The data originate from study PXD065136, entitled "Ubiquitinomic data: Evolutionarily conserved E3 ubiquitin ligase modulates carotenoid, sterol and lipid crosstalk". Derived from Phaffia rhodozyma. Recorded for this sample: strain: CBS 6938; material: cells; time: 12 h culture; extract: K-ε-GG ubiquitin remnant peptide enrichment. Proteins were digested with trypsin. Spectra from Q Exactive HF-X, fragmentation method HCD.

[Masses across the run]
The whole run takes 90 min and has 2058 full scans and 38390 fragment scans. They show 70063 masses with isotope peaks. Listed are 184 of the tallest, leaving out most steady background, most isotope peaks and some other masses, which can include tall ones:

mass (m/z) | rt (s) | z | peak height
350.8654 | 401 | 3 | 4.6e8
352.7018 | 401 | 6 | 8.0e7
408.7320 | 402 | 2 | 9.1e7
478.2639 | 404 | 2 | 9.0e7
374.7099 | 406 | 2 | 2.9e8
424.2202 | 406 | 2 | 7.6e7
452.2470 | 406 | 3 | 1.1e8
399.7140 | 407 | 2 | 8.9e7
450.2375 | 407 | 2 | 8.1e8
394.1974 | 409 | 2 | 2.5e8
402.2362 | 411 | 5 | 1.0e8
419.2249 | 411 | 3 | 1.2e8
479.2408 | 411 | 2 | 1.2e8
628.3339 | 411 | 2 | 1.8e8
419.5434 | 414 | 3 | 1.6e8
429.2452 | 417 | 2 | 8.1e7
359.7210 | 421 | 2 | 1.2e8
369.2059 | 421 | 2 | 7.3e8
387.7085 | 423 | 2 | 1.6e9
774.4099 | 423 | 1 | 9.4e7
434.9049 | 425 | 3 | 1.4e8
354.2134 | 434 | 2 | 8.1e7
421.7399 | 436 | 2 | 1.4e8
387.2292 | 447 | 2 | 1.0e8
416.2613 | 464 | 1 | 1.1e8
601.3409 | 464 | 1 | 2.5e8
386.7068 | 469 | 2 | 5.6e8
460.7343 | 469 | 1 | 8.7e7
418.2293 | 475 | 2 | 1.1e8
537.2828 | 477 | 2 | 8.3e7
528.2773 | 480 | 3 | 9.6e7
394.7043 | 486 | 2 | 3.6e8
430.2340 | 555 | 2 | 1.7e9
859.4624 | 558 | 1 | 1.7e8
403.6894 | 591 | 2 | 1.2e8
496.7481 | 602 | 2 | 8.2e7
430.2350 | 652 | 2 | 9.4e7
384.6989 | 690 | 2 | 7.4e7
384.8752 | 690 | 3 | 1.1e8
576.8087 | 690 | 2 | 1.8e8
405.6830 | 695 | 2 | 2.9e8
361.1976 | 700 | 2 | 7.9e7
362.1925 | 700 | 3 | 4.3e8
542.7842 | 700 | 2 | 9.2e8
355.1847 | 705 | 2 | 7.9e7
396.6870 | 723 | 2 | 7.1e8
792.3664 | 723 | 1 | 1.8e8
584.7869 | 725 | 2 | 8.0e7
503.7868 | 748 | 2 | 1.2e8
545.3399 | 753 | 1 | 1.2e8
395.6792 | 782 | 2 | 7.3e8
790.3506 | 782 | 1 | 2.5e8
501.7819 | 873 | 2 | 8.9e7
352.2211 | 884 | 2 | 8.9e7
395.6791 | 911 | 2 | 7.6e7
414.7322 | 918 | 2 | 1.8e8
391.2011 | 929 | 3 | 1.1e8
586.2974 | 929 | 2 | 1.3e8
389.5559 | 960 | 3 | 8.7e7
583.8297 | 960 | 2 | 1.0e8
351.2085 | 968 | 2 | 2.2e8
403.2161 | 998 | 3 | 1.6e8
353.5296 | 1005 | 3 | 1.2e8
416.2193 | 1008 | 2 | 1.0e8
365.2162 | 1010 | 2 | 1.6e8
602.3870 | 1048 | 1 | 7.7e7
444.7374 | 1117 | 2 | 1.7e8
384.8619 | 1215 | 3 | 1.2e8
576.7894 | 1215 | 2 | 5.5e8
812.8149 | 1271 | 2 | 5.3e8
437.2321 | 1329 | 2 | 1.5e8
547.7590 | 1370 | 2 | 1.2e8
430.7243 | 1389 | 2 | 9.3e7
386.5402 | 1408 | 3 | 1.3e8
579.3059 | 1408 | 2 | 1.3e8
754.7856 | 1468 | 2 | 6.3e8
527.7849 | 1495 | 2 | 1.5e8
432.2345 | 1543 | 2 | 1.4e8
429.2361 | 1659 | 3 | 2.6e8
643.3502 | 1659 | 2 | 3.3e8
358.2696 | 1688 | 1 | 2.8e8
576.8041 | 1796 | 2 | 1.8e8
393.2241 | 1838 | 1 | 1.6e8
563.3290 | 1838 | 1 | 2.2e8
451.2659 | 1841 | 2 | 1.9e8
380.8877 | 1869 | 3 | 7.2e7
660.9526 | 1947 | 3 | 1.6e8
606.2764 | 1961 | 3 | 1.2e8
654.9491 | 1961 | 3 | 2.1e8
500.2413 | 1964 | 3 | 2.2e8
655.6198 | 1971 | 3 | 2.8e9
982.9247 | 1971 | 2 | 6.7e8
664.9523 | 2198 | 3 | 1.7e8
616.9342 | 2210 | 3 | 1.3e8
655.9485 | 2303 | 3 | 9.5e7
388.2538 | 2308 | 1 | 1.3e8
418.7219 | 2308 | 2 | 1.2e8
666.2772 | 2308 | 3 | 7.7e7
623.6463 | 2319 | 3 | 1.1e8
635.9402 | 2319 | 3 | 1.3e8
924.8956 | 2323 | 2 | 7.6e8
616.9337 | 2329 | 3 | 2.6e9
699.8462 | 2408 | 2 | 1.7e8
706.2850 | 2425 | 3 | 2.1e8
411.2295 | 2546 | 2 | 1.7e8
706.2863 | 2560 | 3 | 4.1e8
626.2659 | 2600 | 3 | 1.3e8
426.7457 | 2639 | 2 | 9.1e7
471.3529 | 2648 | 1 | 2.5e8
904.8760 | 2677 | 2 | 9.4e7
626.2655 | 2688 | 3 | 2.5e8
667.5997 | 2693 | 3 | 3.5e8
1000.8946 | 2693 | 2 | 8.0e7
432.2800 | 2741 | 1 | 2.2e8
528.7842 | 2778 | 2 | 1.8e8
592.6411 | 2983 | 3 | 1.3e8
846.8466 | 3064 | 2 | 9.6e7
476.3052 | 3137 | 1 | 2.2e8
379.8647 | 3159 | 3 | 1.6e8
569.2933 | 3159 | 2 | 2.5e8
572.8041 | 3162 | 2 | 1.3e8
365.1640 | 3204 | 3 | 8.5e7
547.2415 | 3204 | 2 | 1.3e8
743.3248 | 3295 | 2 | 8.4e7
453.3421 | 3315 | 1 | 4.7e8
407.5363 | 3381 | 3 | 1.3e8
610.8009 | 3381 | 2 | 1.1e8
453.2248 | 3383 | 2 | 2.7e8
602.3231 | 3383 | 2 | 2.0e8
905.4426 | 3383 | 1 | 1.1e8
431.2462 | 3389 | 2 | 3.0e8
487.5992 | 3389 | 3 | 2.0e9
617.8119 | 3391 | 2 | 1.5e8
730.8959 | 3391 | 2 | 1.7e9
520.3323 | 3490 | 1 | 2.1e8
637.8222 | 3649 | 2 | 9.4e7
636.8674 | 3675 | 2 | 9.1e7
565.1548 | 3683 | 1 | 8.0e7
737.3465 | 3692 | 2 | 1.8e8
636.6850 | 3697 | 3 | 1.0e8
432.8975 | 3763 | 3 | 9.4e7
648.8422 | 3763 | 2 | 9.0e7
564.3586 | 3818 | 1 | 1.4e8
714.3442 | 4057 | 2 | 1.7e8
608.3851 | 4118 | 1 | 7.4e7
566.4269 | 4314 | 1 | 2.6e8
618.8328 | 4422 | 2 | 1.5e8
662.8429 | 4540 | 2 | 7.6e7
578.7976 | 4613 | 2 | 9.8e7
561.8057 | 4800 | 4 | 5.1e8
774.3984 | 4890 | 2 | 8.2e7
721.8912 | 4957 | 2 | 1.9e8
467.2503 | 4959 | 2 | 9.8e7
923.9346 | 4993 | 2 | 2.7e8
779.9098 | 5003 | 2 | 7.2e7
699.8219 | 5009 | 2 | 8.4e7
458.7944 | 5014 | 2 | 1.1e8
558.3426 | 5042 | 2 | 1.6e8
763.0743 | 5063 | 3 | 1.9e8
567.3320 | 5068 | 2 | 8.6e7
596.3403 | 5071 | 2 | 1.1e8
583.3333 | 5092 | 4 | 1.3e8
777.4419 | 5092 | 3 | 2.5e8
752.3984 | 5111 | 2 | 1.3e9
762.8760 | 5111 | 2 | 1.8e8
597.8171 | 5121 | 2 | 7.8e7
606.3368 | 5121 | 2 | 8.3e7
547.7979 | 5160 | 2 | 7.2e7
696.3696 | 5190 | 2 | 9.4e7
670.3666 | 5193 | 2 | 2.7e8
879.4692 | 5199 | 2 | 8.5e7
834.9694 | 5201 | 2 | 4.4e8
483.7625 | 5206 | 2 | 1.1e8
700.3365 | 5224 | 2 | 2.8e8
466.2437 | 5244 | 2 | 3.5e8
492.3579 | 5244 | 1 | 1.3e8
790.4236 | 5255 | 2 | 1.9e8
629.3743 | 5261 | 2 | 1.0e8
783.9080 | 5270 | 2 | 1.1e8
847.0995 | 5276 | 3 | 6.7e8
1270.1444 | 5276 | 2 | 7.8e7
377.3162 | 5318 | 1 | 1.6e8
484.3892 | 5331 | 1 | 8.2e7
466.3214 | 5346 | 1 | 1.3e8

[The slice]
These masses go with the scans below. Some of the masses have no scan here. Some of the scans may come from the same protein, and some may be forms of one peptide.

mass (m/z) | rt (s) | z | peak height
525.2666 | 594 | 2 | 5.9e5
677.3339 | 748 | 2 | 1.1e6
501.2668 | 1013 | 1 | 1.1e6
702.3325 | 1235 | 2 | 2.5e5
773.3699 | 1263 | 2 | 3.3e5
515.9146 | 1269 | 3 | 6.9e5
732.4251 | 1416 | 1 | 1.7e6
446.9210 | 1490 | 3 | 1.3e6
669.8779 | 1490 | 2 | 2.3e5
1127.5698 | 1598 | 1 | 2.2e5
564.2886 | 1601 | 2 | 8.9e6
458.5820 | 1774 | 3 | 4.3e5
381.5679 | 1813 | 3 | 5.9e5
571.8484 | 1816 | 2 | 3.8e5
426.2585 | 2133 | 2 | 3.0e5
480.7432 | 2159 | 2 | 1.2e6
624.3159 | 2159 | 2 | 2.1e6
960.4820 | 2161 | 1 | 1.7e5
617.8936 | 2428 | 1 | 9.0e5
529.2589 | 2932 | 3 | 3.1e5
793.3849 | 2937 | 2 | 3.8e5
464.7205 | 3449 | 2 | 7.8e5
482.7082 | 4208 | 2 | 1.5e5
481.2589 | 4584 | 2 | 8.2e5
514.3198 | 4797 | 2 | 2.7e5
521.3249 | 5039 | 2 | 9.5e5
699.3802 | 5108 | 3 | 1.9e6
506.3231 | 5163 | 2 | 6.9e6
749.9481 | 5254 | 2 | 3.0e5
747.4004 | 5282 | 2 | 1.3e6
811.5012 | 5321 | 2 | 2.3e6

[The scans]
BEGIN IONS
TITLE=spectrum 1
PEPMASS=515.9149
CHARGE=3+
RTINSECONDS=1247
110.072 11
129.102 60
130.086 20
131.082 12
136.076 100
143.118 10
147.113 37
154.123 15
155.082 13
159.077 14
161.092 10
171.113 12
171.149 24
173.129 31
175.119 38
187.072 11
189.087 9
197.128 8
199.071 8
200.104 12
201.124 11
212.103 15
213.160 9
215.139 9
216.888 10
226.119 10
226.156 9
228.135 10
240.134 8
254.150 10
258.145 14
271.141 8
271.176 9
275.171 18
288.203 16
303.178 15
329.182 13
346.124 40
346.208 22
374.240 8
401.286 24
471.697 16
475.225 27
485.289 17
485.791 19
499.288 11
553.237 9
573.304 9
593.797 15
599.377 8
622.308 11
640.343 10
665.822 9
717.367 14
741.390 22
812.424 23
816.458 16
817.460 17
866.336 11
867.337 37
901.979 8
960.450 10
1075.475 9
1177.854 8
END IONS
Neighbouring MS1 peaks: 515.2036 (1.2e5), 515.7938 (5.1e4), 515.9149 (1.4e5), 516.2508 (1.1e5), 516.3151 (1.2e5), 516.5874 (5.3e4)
Assigned peaks:
136.08: imm(Y)
129.10: y1-H2O
147.11: y1
812.42: y7
741.39: y6
130.09: y1-NH3
275.17: y2
593.80: y10++
258.15: y2-NH3
110.07: imm(H)
622.31: y11++
640.34: y5
553.24: b7-H2O
665.82: y12++
374.24: y3
Sequences that fit:
1) GGTSGPNYATEHVQK, probability 99%
Source protein: Phospho-2-dehydro-3-deoxyheptonate aldolase (A0A0F7SXN0, Phaffia rhodozyma)

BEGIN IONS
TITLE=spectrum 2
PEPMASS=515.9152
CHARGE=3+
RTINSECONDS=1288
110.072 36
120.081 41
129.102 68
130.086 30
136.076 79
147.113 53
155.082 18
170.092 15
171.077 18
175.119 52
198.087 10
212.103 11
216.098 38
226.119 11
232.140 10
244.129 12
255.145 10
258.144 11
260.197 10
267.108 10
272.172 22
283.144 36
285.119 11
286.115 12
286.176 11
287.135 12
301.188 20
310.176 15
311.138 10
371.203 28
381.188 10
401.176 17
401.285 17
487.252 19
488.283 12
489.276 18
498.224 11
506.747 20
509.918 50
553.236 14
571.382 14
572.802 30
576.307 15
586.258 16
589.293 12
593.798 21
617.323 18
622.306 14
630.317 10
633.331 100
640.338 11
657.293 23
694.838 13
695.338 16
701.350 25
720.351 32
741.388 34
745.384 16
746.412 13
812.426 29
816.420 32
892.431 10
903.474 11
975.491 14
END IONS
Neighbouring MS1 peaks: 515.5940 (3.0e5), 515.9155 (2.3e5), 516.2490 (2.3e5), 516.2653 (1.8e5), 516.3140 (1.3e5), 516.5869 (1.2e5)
Same precursor as scan 1. The peaks in common include scan 1's y1, y5, y6, y7, y10++ and y11++.
Assigned peaks:
136.08: imm(Y)
129.10: y1-H2O
147.11: y1
216.10: b3
110.07: imm(H)
741.39: y6
130.09: y1-NH3
812.43: y7
593.80: y10++
622.31: y11++
553.24: b7-H2O
975.49: y8
285.12: b4-H2O
258.14: y2-NH3
640.34: y5
198.09: b3-H2O
Sequences that fit:
1) GGTSGPNYATEHVQK, probability 99%
Source protein: Phospho-2-dehydro-3-deoxyheptonate aldolase (A0A0F7SXN0, Phaffia rhodozyma)

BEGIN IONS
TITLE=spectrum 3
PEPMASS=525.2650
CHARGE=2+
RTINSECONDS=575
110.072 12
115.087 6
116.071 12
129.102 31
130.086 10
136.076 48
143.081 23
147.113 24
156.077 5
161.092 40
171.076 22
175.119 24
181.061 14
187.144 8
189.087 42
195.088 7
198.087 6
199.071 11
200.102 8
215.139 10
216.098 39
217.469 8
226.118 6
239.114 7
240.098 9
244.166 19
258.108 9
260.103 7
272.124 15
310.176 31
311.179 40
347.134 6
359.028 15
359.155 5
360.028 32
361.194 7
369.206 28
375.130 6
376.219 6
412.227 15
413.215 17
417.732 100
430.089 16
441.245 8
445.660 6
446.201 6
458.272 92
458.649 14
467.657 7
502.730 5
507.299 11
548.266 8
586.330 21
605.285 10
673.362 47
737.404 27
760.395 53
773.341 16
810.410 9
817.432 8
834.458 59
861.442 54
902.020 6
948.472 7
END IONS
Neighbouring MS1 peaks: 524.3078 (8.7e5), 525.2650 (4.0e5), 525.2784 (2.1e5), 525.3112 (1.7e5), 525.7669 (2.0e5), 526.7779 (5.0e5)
Assigned peaks:
458.27: y4
861.44: y8
760.40: y7
673.36: y6
189.09: b2
161.09: a2
175.12: y1
171.08: b2-H2O
586.33: y5
272.12: b3-H2O
441.25: y4-NH3
948.47: y9
359.16: b4-H2O
Sequences that fit:
1) TSTSSQPSVR, probability 99%
Source protein: precorrin-2 dehydrogenase (A0A0F7SP36, Phaffia rhodozyma)

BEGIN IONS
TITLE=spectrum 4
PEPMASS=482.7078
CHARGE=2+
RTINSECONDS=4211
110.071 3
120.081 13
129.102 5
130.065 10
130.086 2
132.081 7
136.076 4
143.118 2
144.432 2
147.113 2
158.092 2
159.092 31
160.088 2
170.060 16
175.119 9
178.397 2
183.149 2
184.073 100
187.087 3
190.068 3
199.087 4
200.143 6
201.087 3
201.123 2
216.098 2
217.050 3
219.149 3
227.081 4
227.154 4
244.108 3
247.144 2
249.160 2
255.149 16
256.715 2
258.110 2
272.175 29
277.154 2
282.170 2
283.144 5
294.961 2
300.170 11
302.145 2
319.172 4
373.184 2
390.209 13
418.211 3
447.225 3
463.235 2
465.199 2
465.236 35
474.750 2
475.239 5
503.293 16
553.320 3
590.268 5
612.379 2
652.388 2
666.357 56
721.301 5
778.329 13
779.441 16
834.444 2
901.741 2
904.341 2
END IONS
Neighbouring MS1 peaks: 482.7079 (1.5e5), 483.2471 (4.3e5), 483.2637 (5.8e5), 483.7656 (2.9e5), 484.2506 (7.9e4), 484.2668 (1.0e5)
Assigned peaks:
159.09: imm(W)
778.33: y6
175.12: y1
475.24: y3
721.30: y5
590.27: y4
244.11: b2
158.09: y1-NH3
Sequences that fit:
1) WGMDNWR, probability 90%
Source protein: Uncharacterized protein (A0A0F7SMU9, Phaffia rhodozyma)
Probably mixed in: WLYLAGSR, charge 2, m/z 483.26; its peaks: b2 300.17, y3 319.17, y4 390.21, b3 463.24, y5 503.29, y6 666.36, y7 779.44

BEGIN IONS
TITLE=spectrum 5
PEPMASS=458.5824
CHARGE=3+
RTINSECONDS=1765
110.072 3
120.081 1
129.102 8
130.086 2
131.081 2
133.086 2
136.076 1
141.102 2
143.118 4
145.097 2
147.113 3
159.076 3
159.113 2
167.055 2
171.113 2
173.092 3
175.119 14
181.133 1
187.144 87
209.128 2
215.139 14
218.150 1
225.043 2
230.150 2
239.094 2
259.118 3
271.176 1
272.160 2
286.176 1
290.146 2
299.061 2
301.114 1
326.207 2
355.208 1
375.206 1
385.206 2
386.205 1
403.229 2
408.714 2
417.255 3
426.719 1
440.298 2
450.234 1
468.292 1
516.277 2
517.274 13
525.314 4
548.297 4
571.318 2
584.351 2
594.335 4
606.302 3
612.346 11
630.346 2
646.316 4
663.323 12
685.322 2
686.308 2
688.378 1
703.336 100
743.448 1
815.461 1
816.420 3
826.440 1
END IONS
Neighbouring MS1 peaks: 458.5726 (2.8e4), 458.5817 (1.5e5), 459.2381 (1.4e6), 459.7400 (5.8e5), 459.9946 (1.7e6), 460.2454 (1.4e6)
Assigned peaks:
175.12: y1
663.32: y4
612.35: b6
548.30: y3
525.31: b5
594.34: b6-H2O
417.26: y2
584.35: a6
440.30: a4
355.21: b3
468.29: b4
826.44: b8
Sequences that fit:
1) RPTLGSVDMK(gg)R, probability 99%
Source protein: Invasion-inducing protein TIAM1/CDC24 and related RhoGEF GTPases (A0A0F7SIL1, Phaffia rhodozyma)
Probably mixed in: TLGENLDR, charge 2, m/z 459.24; its peaks: b2 215.14, b3 272.16, y2 290.15, y3 403.23, y4 517.27, y5 646.32, y6 703.34, y7 816.42

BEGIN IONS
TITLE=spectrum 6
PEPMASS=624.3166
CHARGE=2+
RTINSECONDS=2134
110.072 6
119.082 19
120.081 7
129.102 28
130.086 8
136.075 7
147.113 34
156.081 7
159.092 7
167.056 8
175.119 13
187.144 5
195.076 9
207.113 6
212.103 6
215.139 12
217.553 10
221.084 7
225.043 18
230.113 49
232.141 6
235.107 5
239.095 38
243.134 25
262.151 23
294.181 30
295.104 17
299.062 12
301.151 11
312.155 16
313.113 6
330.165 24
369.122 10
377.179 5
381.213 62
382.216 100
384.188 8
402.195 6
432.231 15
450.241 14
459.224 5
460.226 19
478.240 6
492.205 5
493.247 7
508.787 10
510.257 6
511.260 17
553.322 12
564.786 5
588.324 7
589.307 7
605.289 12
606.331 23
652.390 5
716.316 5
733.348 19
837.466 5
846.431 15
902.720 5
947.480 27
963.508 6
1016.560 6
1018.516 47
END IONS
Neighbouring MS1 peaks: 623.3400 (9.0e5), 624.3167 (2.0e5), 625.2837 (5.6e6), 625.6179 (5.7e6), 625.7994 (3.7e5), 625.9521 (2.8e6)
Assigned peaks:
230.11: b2
1018.52: y9
947.48: y8
262.15: y2
733.35: y6
846.43: y7
175.12: y1
605.29: y5
301.15: b3
384.19: b4-H2O
402.20: b4
212.10: b2-H2O
377.18: y3
716.32: y6-NH3
564.79: y10-H2O++
492.21: y4
Sequences that fit:
1) TQATIQLDDSR, probability 99%
Source protein: Phospho-2-dehydro-3-deoxyheptonate aldolase (A0A0F7SXN0, Phaffia rhodozyma)

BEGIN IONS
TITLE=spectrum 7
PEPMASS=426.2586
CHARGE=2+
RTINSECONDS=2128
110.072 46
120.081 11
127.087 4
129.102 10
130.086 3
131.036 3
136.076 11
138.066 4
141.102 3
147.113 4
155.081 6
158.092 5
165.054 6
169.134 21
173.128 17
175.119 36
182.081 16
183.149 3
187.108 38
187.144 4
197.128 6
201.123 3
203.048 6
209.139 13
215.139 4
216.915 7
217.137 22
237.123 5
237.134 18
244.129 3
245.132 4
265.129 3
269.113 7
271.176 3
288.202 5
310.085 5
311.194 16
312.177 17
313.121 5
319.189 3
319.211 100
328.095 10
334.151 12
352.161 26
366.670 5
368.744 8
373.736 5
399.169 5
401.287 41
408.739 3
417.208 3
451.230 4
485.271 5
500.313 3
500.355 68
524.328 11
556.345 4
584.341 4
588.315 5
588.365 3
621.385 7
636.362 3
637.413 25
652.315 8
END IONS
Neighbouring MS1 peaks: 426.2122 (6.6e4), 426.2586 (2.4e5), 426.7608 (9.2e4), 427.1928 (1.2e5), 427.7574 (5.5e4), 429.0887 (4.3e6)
Assigned peaks:
319.21: y5++
500.36: y4
110.07: imm(H)
401.29: y3
187.11: a2
175.12: y1
352.16: b3
637.41: y5
237.13: internal-VH
209.14: internal-VH-CO
334.15: b3-H2O
368.74: y6++
158.09: y1-NH3
288.20: y2
451.23: b4
271.18: y2-NH3
Sequences that fit:
1) DVHVILR, probability 99%
Source protein: Phospho-2-dehydro-3-deoxyheptonate aldolase (A0A0F7SXN0, Phaffia rhodozyma)

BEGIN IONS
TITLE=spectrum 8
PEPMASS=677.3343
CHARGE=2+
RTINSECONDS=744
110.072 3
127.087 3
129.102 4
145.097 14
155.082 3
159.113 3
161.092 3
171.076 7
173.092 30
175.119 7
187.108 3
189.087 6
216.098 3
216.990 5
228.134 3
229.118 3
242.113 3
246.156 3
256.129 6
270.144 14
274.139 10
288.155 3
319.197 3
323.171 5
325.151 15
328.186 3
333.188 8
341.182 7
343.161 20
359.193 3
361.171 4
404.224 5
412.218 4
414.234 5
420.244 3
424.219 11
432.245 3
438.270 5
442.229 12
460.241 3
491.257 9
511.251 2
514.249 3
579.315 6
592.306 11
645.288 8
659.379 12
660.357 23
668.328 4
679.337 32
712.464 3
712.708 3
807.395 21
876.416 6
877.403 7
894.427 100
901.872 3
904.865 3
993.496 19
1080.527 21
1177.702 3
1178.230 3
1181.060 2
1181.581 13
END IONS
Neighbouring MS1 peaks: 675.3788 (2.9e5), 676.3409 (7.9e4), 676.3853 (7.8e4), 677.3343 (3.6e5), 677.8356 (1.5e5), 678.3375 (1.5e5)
Assigned peaks:
894.43: y9
679.34: y7
173.09: b2
807.40: y8
1080.53: y11
343.16: b4-H2O
993.50: y10
270.14: internal-TSV-H2O
145.10: a2
1181.58: y12
442.23: b5-H2O
592.31: y6
274.14: b3
491.26: y5
333.19: y3
171.08: internal-TS-H2O
877.40: y9-NH3
175.12: y1
256.13: b3-H2O
189.09: internal-TS
876.42: y9-H2O
404.22: y4
668.33: parent-H2O++
361.17: b4
432.25: a5
187.11: internal-SV
155.08: b2-H2O
288.16: internal-TSV
460.24: b5
216.10: internal-SQ
159.11: internal-SV-CO
359.19: internal-ATSV
161.09: internal-TS-CO
Sequences that fit:
1) TATSVSQSTSAGTR, probability 99%
Source protein: Invasion-inducing protein TIAM1/CDC24 and related RhoGEF GTPases (A0A0F7SIL1, Phaffia rhodozyma)

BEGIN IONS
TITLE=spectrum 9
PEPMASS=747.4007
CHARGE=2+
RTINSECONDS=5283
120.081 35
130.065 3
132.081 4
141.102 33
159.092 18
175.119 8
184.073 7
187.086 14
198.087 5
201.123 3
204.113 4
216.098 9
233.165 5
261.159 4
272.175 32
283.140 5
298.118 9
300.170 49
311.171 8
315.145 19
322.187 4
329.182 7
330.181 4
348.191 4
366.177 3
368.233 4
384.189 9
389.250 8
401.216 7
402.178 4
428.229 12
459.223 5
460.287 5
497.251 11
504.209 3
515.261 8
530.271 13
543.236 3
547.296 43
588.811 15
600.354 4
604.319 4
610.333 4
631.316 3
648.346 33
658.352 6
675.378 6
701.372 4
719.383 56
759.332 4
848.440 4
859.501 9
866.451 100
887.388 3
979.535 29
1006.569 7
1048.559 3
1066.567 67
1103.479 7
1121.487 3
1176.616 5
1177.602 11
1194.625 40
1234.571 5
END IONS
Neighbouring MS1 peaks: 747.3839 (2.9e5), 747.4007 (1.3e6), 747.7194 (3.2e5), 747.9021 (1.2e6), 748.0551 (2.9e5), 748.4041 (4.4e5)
Assigned peaks:
866.45: y7
1066.57: y9
719.38: y6
300.17: b2
547.30: y4
1194.63: y10
120.08: imm(F)
648.35: y5
272.18: a2
979.54: y8
315.15: internal-WQ
159.09: imm(W)
588.81: y10-H2O++
530.27: y4-NH3
428.23: b3
497.25: b4-H2O
1177.60: y10-NH3
216.10: internal-QS
311.17: internal-QSL-H2O
515.26: b4
175.12: y1
329.18: internal-QSL
198.09: internal-QS-H2O
1176.62: y10-H2O
233.17: internal-LF-CO
261.16: internal-LF
348.19: internal-SLF
610.33: b5-H2O
848.44: y7-H2O
701.37: y6-H2O
402.18: internal-WQS
330.18: internal-SLF-H2O
322.19: y2
1048.56: y9-H2O
631.32: y5-NH3
201.12: internal-SL
Sequences that fit:
1) LWQSLFATPQFR, probability 99%
Source protein: Glycerol-3-phosphate dehydrogenase [NAD(+)] (A0A0F7SKA4, Phaffia rhodozyma)

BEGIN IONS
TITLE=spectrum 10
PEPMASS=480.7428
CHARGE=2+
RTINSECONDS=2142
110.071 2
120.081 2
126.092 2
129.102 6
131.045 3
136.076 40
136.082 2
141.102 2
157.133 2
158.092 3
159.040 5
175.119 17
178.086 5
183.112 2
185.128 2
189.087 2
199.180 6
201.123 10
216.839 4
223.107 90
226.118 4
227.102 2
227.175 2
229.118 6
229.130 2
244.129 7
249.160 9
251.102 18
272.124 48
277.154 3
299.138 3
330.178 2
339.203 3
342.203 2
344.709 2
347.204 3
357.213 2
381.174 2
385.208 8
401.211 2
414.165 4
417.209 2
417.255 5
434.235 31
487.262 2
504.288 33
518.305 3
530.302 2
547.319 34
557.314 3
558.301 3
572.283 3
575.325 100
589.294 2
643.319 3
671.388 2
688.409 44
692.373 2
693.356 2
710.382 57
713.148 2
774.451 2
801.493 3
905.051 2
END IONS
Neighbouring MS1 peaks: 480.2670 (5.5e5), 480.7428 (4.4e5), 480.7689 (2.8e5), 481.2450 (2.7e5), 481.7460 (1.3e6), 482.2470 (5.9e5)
Assigned peaks:
223.11: a2
710.38: y6
136.08: imm(Y)
547.32: y5
434.24: y4
251.10: b2
175.12: y1
201.12: internal-LS
249.16: internal-YL-CO
414.17: b3
347.20: y3
277.15: internal-YL
158.09: y1-NH3
229.13: y2-NH3
189.09: internal-ST
417.21: y4-NH3
692.37: y6-H2O
693.36: y6-NH3
183.11: internal-LS-H2O
330.18: y3-NH3
Sequences that fit:
1) SYYLSTAR, probability 99%
Source protein: Exosomal 3'-5' exoribonuclease complex, subunit ski4 (Csl4) (A0A0F7SEF9, Phaffia rhodozyma)

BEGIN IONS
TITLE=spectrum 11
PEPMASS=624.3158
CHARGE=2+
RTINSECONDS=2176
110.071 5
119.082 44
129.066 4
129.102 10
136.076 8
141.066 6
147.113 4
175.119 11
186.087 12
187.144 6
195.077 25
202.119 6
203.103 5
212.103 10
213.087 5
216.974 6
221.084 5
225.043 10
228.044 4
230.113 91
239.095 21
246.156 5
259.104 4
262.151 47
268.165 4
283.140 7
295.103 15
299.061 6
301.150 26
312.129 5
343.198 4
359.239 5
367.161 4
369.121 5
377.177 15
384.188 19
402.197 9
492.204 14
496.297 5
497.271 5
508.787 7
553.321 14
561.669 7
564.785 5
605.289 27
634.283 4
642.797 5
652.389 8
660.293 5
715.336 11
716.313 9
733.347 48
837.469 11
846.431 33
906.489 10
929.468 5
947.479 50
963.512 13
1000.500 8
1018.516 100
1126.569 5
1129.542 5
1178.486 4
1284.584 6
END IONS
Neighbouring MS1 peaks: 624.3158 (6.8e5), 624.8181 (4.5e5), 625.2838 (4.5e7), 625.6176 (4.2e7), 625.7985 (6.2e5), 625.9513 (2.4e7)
The same precursor as scan 6. The peaks in common include that scan's y2, y3, y4, y5, y6, y7, y8 and y9.
Assigned peaks:
1018.52: y9
230.11: b2
947.48: y8
733.35: y6
262.15: y2
846.43: y7
605.29: y5
301.15: b3
384.19: b4-H2O
377.18: y3
492.20: y4
175.12: y1
715.34: y6-H2O
212.10: b2-H2O
402.20: b4
1000.50: y9-H2O
283.14: b3-H2O
202.12: a2
1129.54: y10-NH3
213.09: b2-NH3
497.27: b5-H2O
929.47: y8-H2O
564.79: y10-H2O++
343.20: internal-TIQ
Sequences that fit:
1) TQATIQLDDSR, probability 99%
Source protein: Phospho-2-dehydro-3-deoxyheptonate aldolase (A0A0F7SXN0, Phaffia rhodozyma)

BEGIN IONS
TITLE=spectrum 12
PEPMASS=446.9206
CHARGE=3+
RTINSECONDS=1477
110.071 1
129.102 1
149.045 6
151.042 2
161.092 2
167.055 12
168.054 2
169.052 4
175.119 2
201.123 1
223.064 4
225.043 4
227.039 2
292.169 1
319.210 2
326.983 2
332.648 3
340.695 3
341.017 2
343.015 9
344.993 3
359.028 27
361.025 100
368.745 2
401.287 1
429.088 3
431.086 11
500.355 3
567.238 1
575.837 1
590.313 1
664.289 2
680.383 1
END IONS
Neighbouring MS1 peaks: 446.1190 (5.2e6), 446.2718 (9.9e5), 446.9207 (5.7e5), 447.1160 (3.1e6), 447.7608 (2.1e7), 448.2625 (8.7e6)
Compared with scan 7, this peptide measures about 487.24 Da heavier. Recurring here: scan 7's y1, y3, y4, y5++ and y6++.
Assigned peaks:
500.36: y4
319.21: y5++
175.12: y1
161.09: a2
368.75: y6++
401.29: y3
575.84: y10++
110.07: imm(H)
Sequences that fit:
1) TSGNKDVHVILR, probability 90%
Source protein: Phospho-2-dehydro-3-deoxyheptonate aldolase (A0A0F7SXN0, Phaffia rhodozyma)

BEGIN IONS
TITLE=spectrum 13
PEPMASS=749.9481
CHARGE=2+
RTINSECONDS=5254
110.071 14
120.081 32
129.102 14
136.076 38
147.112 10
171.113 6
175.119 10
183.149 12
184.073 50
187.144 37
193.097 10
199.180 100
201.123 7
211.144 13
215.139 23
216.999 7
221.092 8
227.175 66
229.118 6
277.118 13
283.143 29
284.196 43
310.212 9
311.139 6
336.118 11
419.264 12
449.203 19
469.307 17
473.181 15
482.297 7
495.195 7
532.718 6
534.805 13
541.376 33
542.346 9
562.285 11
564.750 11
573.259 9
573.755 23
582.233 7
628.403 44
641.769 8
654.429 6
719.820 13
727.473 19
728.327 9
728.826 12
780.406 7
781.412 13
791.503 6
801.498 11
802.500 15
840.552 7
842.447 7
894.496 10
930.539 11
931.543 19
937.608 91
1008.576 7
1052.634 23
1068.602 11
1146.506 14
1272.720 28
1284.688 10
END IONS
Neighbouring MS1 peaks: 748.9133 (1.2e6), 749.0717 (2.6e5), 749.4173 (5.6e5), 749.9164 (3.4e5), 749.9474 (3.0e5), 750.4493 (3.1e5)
Assigned peaks:
199.18: a2
937.61: y9
227.18: b2
628.40: y6
284.20: b3
136.08: imm(Y)
541.38: y5
1272.72: y12
1052.63: y10
449.20: internal-LGYD
727.47: y7
469.31: y9++
129.10: y1-H2O
211.14: internal-PL
183.15: internal-PL-CO
336.12: internal-GYD
562.29: b5
193.10: internal-GY-CO
147.11: y1
310.21: internal-PLV
221.09: internal-GY
840.55: y8
171.11: internal-LG
Sequences that fit:
1) ILGYDPLVSPALLK, probability 99%
Source protein: Phospho-2-dehydro-3-deoxyheptonate aldolase (A0A0F7SXN0, Phaffia rhodozyma)

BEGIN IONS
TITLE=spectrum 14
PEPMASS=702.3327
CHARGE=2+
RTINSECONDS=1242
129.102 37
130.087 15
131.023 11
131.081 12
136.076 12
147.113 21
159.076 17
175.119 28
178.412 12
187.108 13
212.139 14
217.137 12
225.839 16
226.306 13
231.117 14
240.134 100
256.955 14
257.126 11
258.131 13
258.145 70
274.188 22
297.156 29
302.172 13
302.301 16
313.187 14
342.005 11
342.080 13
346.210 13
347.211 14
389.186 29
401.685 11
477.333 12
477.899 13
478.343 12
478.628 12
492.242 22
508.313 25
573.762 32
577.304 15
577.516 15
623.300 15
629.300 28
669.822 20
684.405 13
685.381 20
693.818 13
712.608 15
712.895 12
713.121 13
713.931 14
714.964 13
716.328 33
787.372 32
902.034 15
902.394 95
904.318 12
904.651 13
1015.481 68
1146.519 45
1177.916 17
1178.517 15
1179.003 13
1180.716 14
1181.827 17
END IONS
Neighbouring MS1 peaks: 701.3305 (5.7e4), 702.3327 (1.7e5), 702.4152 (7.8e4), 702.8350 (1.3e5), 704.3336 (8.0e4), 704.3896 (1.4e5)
Assigned peaks:
240.13: b3-H2O
902.39: y9
258.15: b3
1015.48: y10
1146.52: y11
129.10: y1-H2O
716.33: y7
573.76: y11++
787.37: y8
389.19: b4
629.30: y6
492.24: y5
147.11: y1
159.08: b2
130.09: y1-NH3
623.30: y12++
231.12: internal-VM
693.82: parent-NH3++
187.11: internal-SV
131.08: a2
Sequences that fit:
1) ASVMIDASHGNSSK, probability 99%
Source protein: Phospho-2-dehydro-3-deoxyheptonate aldolase (A0A0F7SXN0, Phaffia rhodozyma)

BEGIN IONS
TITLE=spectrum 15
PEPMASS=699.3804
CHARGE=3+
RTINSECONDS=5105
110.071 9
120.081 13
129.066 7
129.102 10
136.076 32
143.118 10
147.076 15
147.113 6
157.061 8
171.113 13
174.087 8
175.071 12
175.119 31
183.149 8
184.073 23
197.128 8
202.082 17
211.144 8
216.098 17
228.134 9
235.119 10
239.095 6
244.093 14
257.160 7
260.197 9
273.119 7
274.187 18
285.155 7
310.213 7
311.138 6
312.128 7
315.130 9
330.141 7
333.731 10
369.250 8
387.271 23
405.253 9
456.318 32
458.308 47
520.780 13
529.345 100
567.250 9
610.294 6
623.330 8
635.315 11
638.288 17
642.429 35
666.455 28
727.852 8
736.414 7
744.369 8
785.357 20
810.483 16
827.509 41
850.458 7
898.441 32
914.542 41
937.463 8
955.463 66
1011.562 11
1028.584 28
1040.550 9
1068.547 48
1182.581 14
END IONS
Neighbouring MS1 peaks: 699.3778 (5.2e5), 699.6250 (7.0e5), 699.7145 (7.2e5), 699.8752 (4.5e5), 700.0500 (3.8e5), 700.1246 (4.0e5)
Assigned peaks:
529.35: y5
955.46: b10
1068.55: b11
458.31: y4
914.54: y9
827.51: y8
642.43: y6
898.44: b9
175.12: y1
1028.58: y10
387.27: y3
184.07: internal-NS-H2O
785.36: b8
274.19: y2
638.29: b7
202.08: internal-NS
216.10: internal-SQ
810.48: y8-NH3
147.08: a2
1182.58: b12
244.09: b3-H2O
120.08: imm(F)
171.11: internal-LG
175.07: b2
1011.56: y10-NH3
635.32: b13++
143.12: internal-LG-CO
235.12: internal-PH
315.13: b4-H2O
1040.55: a11
567.25: b6
110.07: imm(H)
228.13: internal-IN
623.33: internal-PHAFLG
157.06: b2-H2O
727.85: b15++
174.09: internal-NS-CO
369.25: internal-LAAI
312.13: internal-NSQ-H2O
257.16: y2-NH3
273.12: internal-SQG
330.14: internal-NSQ
285.16: internal-GIN
610.29: a7
Sequences that fit:
1) SSSAPHAFLGINSQGLAAIVR, probability 99%
Source protein: Phospho-2-dehydro-3-deoxyheptonate aldolase (A0A0F7SXN0, Phaffia rhodozyma)

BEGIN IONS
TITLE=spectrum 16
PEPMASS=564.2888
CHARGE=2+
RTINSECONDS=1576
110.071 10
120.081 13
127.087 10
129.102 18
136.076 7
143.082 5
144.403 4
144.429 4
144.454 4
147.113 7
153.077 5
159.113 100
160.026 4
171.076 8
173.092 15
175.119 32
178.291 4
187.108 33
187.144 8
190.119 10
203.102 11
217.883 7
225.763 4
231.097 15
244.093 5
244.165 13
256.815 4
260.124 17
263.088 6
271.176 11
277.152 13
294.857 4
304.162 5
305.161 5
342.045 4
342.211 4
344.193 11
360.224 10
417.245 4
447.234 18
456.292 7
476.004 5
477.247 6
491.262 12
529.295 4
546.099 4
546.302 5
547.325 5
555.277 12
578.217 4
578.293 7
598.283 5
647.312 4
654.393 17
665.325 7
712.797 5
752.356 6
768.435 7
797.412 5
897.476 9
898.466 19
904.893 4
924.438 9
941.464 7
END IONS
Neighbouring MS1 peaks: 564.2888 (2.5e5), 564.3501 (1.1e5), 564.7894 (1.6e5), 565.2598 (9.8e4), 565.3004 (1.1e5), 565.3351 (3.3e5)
Assigned peaks:
175.12: y1
654.39: y6
231.10: b2
555.28: parent-H2O++
271.18: y2-NH3
203.10: a2
897.48: y8
456.29: y4
768.44: y7
342.21: y3-NH3
Sequences that fit:
1) TEENPTPAIR, probability 90%
Source protein: Uncharacterized protein (A0A0F7SMU9, Phaffia rhodozyma)

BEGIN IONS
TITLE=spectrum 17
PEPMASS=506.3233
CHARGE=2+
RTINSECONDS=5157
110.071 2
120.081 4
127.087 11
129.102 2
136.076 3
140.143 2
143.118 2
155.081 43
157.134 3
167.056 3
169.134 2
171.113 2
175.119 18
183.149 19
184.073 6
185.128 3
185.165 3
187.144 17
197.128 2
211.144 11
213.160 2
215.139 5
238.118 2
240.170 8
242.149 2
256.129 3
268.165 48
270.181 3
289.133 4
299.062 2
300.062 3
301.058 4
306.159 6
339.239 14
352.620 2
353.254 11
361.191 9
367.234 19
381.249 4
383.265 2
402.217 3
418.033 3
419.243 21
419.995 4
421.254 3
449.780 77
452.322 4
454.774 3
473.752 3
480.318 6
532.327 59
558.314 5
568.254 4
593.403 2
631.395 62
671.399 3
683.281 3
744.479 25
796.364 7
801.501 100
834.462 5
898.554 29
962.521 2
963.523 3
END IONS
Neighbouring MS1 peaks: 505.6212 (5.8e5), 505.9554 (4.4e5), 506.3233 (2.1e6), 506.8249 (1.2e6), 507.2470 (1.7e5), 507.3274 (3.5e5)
Assigned peaks:
801.50: y7
449.78: y8++
631.40: y5
532.33: y4
268.17: b3
898.55: y8
744.48: y6
419.24: y3
183.15: a2
367.23: internal-PGLV
175.12: y1
353.25: a4
211.14: b2
240.17: a3
480.32: b5
306.16: y2
381.25: b4
452.32: a5
289.13: y2-NH3
270.18: internal-GLV
185.17: internal-LV-CO
402.22: y3-NH3
383.27: internal-GLVI
213.16: internal-LV
143.12: internal-GL-CO
171.11: internal-GL
593.40: b6
Sequences that fit:
1) LPGLVIIMR, probability 99%
Source protein: Phospho-2-dehydro-3-deoxyheptonate aldolase (A0A0F7SXN0, Phaffia rhodozyma)
Probably mixed in: GPTLALQYLHFVR, charge 3, m/z 505.62; its peaks: b2 155.08, b3 256.13, y3 421.25, y4 558.31, y5 671.40, y6 834.46, y7 962.52

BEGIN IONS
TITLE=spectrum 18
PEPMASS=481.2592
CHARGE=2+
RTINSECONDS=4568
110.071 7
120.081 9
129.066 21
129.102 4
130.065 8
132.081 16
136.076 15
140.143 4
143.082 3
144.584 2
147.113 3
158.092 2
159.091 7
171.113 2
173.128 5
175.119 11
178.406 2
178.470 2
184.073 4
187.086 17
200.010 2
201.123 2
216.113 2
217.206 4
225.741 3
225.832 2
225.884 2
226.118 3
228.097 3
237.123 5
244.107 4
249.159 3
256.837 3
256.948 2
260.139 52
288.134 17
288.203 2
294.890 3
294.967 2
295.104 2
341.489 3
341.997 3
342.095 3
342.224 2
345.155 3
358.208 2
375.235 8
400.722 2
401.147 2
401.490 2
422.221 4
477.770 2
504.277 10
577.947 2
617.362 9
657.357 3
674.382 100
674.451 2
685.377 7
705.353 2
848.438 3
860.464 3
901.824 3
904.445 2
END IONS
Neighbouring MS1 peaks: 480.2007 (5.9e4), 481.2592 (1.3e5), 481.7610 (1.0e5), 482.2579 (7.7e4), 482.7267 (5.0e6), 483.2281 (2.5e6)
Assigned peaks:
674.38: y6
260.14: a2
288.13: b2
175.12: y1
504.28: y4
617.36: y5
375.24: y3
159.09: imm(W)
173.13: internal-SL-CO
422.22: y7-NH3++
244.11: internal-WG
345.16: b3
860.46: y7
657.36: y6-NH3
288.20: y2
358.21: y3-NH3
158.09: y1-NH3
216.11: internal-WG-CO
201.12: internal-SL
171.11: internal-GL
Sequences that fit:
1) TWGLESLR, probability 99%
Source protein: precorrin-2 dehydrogenase (A0A0F7SP36, Phaffia rhodozyma)

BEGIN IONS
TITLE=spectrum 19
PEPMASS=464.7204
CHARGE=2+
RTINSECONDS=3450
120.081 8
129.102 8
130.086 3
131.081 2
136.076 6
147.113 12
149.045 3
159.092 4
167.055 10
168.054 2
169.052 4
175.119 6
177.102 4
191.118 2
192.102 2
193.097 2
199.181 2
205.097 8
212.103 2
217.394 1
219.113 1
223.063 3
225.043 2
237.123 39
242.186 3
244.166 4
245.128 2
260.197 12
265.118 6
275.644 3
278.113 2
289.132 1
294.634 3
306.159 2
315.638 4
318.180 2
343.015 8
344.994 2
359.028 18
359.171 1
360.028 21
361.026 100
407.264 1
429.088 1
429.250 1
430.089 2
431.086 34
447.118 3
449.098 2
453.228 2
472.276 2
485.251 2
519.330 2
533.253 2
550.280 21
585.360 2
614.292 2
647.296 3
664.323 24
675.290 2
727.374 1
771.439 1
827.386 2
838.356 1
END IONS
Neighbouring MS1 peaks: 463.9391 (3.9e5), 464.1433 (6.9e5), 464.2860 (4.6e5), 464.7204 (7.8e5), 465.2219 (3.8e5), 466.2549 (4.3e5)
Assigned peaks:
237.12: a2
664.32: y5
550.28: y4
120.08: imm(F)
175.12: y1
136.08: imm(Y)
265.12: b2
647.30: y5-NH3
275.64: y4++
533.25: y4-NH3
306.16: y2
453.23: y3
827.39: y6
289.13: y2-NH3
359.17: internal-NPF
Sequences that fit:
1) TYNPFMR, probability 99%
Source protein: Invasion-inducing protein TIAM1/CDC24 and related RhoGEF GTPases (A0A0F7SIL1, Phaffia rhodozyma)

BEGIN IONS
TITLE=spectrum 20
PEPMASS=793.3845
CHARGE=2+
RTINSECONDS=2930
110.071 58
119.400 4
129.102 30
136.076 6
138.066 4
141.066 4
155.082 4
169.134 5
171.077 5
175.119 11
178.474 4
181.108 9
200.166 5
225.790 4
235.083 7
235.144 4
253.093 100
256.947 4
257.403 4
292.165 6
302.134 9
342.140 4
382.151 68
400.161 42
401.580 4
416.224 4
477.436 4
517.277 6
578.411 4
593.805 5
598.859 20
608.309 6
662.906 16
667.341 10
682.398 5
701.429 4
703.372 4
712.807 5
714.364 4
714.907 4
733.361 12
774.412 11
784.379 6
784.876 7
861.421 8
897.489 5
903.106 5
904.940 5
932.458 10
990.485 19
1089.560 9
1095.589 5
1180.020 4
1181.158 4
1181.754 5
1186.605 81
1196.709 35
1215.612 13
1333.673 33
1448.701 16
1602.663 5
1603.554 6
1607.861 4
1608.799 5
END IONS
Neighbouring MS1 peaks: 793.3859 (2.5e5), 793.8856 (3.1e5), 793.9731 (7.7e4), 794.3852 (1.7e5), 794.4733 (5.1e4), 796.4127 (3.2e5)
Assigned peaks:
253.09: b2
1186.61: y11
382.15: b3-H2O
110.07: imm(H)
400.16: b3
1333.67: y12
990.49: y9
1448.70: y13
774.41: y7
175.12: y1
667.34: y12++
1089.56: y10
784.88: parent-NH3++
235.08: b2-H2O
784.38: parent-H2O++
593.81: y11++
703.37: y6
Sequences that fit:
1) HDFPVSEAAQETVR, probability 99%
Source protein: Phospho-2-dehydro-3-deoxyheptonate aldolase (A0A0F7SXN0, Phaffia rhodozyma)

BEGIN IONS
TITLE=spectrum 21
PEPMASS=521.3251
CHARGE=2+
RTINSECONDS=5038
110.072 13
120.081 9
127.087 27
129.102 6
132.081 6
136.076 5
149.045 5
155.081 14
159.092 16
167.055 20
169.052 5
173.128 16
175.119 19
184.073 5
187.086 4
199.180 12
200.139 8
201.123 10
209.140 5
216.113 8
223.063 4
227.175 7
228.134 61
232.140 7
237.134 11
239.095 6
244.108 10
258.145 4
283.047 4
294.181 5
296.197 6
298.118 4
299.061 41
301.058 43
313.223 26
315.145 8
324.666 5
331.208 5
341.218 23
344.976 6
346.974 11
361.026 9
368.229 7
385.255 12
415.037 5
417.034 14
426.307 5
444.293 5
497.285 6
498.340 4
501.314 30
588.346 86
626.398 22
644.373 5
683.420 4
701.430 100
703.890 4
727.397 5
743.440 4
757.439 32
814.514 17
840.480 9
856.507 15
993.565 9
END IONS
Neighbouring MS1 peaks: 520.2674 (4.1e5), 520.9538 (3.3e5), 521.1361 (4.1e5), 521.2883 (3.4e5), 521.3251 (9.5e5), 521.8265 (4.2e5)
Assigned peaks:
701.43: y7
588.35: y6
228.13: b3
501.31: y5
313.22: a4
341.22: b4
175.12: y1
814.51: y8
200.14: a3
232.14: y2
331.21: y3
444.29: y4
683.42: y7-H2O
258.15: internal-LSG
Sequences that fit:
1) GGLILSGLVGR, probability 99%
Source protein: Exosomal 3'-5' exoribonuclease complex, subunit ski4 (Csl4) (A0A0F7SEF9, Phaffia rhodozyma)

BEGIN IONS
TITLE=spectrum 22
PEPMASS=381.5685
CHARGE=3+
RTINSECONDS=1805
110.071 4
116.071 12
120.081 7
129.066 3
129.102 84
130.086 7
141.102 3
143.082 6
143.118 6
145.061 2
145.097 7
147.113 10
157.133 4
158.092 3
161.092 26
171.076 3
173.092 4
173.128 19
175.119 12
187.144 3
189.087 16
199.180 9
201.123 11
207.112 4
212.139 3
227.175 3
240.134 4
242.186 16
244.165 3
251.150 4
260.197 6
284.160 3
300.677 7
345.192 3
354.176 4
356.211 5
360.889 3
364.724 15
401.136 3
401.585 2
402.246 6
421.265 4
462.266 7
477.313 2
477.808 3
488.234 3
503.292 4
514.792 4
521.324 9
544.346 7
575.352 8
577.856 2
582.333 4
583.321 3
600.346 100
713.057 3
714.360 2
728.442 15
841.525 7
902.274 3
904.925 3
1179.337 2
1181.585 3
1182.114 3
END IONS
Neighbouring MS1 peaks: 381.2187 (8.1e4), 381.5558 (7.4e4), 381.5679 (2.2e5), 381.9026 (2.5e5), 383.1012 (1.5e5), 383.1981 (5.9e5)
Assigned peaks:
600.35: y5
161.09: a2
173.13: internal-SI-CO
189.09: b2
242.19: internal-LK
728.44: y6
364.72: y6++
175.12: y1
201.12: internal-SI
199.18: internal-IL-CO
521.32: y9++
300.68: y5++
841.53: y7
402.25: y3
356.21: y6-NH3++
503.29: y4
421.27: y7++
582.33: y5-H2O
158.09: y1-NH3
477.81: y8++
284.16: b3-H2O
171.08: b2-H2O
583.32: y5-NH3
227.18: internal-IL
Sequences that fit:
1) TSILKPTQVR, probability 99%
Source protein: Conserved WD40 repeat-containing protein (A0A0F7SH66, Phaffia rhodozyma)

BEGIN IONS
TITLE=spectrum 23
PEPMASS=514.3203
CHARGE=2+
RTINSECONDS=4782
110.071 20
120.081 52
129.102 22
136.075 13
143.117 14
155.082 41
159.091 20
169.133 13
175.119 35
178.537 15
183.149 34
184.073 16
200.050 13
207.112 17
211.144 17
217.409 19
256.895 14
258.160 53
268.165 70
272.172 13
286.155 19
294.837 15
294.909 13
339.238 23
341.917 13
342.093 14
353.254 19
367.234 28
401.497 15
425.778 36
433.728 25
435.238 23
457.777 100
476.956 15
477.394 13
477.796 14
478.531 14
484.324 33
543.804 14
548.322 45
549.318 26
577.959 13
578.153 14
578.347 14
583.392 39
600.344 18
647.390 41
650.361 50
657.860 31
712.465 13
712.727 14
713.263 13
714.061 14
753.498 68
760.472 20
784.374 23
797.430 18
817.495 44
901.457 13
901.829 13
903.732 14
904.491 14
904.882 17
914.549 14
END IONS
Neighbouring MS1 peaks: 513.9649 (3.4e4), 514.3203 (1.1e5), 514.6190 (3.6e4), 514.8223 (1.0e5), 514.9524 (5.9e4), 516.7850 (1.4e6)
Compared with scan 17, this peptide measures about 15.99 Da heavier. Recurring here: that scan's b2, b3 and y1. Moved by the same mass: scan 17's y3 to 435.24, y4 to 548.32, y5 to 647.39, y6 to 760.47, y7 to 817.50.
Assigned peaks:
457.78: y8++
268.17: b3
753.50: y7-CH4SO
548.32: y4
817.50: y7
647.39: y5
583.39: y5-CH4SO
425.78: y8-CH4SO++
175.12: y1
183.15: a2
484.32: y4-CH4SO
367.23: internal-PGLV
435.24: y3
760.47: y6
211.14: b2
914.55: y8
Sequences that fit:
1) LPGLVIIM(ox)R, probability 99%
Source protein: Phospho-2-dehydro-3-deoxyheptonate aldolase (A0A0F7SXN0, Phaffia rhodozyma)

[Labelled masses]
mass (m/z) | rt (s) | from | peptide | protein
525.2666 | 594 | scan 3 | TSTSSQPSVR | precorrin-2 dehydrogenase (A0A0F7SP36)
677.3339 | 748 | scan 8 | TATSVSQSTSAGTR | Invasion-inducing protein TIAM1/CDC24 and related RhoGEF GTPases (A0A0F7SIL1)
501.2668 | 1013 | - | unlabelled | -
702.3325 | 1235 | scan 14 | ASVMIDASHGNSSK | Phospho-2-dehydro-3-deoxyheptonate aldolase (A0A0F7SXN0)
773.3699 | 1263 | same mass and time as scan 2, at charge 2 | GGTSGPNYATEHVQK | Phospho-2-dehydro-3-deoxyheptonate aldolase (A0A0F7SXN0)
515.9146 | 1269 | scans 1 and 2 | GGTSGPNYATEHVQK | Phospho-2-dehydro-3-deoxyheptonate aldolase (A0A0F7SXN0)
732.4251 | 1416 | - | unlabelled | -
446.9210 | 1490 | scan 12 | TSGNKDVHVILR | Phospho-2-dehydro-3-deoxyheptonate aldolase (A0A0F7SXN0)
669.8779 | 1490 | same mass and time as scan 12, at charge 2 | TSGNKDVHVILR | Phospho-2-dehydro-3-deoxyheptonate aldolase (A0A0F7SXN0)
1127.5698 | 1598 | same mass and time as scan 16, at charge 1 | TEENPTPAIR | Uncharacterized protein (A0A0F7SMU9)
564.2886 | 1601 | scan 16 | TEENPTPAIR | Uncharacterized protein (A0A0F7SMU9)
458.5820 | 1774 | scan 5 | RPTLGSVDMK(gg)R | Invasion-inducing protein TIAM1/CDC24 and related RhoGEF GTPases (A0A0F7SIL1)
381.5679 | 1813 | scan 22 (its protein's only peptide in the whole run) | TSILKPTQVR | Conserved WD40 repeat-containing protein (A0A0F7SH66) (rests on one peptide)
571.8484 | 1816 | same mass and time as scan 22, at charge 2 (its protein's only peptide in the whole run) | TSILKPTQVR | Conserved WD40 repeat-containing protein (A0A0F7SH66) (rests on one peptide)
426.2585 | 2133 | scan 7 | DVHVILR | Phospho-2-dehydro-3-deoxyheptonate aldolase (A0A0F7SXN0)
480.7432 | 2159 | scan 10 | SYYLSTAR | Exosomal 3'-5' exoribonuclease complex, subunit ski4 (Csl4) (A0A0F7SEF9)
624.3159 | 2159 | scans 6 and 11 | TQATIQLDDSR | Phospho-2-dehydro-3-deoxyheptonate aldolase (A0A0F7SXN0)
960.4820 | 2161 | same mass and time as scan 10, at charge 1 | SYYLSTAR | Exosomal 3'-5' exoribonuclease complex, subunit ski4 (Csl4) (A0A0F7SEF9)
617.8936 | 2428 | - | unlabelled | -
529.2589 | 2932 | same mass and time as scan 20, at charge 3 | HDFPVSEAAQETVR | Phospho-2-dehydro-3-deoxyheptonate aldolase (A0A0F7SXN0)
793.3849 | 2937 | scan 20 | HDFPVSEAAQETVR | Phospho-2-dehydro-3-deoxyheptonate aldolase (A0A0F7SXN0)
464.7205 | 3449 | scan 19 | TYNPFMR | Invasion-inducing protein TIAM1/CDC24 and related RhoGEF GTPases (A0A0F7SIL1)
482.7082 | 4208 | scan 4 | WGMDNWR | Uncharacterized protein (A0A0F7SMU9)
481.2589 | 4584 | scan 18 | TWGLESLR | precorrin-2 dehydrogenase (A0A0F7SP36)
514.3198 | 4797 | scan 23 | LPGLVIIM(ox)R | Phospho-2-dehydro-3-deoxyheptonate aldolase (A0A0F7SXN0)
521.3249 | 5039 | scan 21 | GGLILSGLVGR | Exosomal 3'-5' exoribonuclease complex, subunit ski4 (Csl4) (A0A0F7SEF9)
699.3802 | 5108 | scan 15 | SSSAPHAFLGINSQGLAAIVR | Phospho-2-dehydro-3-deoxyheptonate aldolase (A0A0F7SXN0)
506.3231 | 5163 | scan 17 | LPGLVIIMR | Phospho-2-dehydro-3-deoxyheptonate aldolase (A0A0F7SXN0)
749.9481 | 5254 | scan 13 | ILGYDPLVSPALLK | Phospho-2-dehydro-3-deoxyheptonate aldolase (A0A0F7SXN0)
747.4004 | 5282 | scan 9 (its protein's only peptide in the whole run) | LWQSLFATPQFR | Glycerol-3-phosphate dehydrogenase [NAD(+)] (A0A0F7SKA4) (rests on one peptide)
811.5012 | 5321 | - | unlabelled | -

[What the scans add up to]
- Scans 1, 2, 6, 7, 11, 12, 13, 14, 15, 17, 20 and 23: 9 peptides of Phospho-2-dehydro-3-deoxyheptonate aldolase (A0A0F7SXN0, Phaffia rhodozyma). These scans cover residues 2-40, 86-94, 199-246 and 260-273 of its 360 residues.
- Scans 3 and 18: 2 peptides of precorrin-2 dehydrogenase (A0A0F7SP36, Phaffia rhodozyma). These scans cover residues 95-102 and 201-210 of its 961 residues.
- Scans 4 and 16: 2 peptides of Uncharacterized protein (A0A0F7SMU9, Phaffia rhodozyma). These scans cover residues 202-211 and 297-303 of its 312 residues.
- Scans 5, 8 and 19: 3 peptides of Invasion-inducing protein TIAM1/CDC24 and related RhoGEF GTPases (A0A0F7SIL1, Phaffia rhodozyma). These scans cover residues 735-748, 946-956 and 1103-1109 of its 1425 residues.
- Scans 10 and 21: 2 peptides of Exosomal 3'-5' exoribonuclease complex, subunit ski4 (Csl4) (A0A0F7SEF9, Phaffia rhodozyma). These scans cover residues 31-41 and 136-143 of its 186 residues.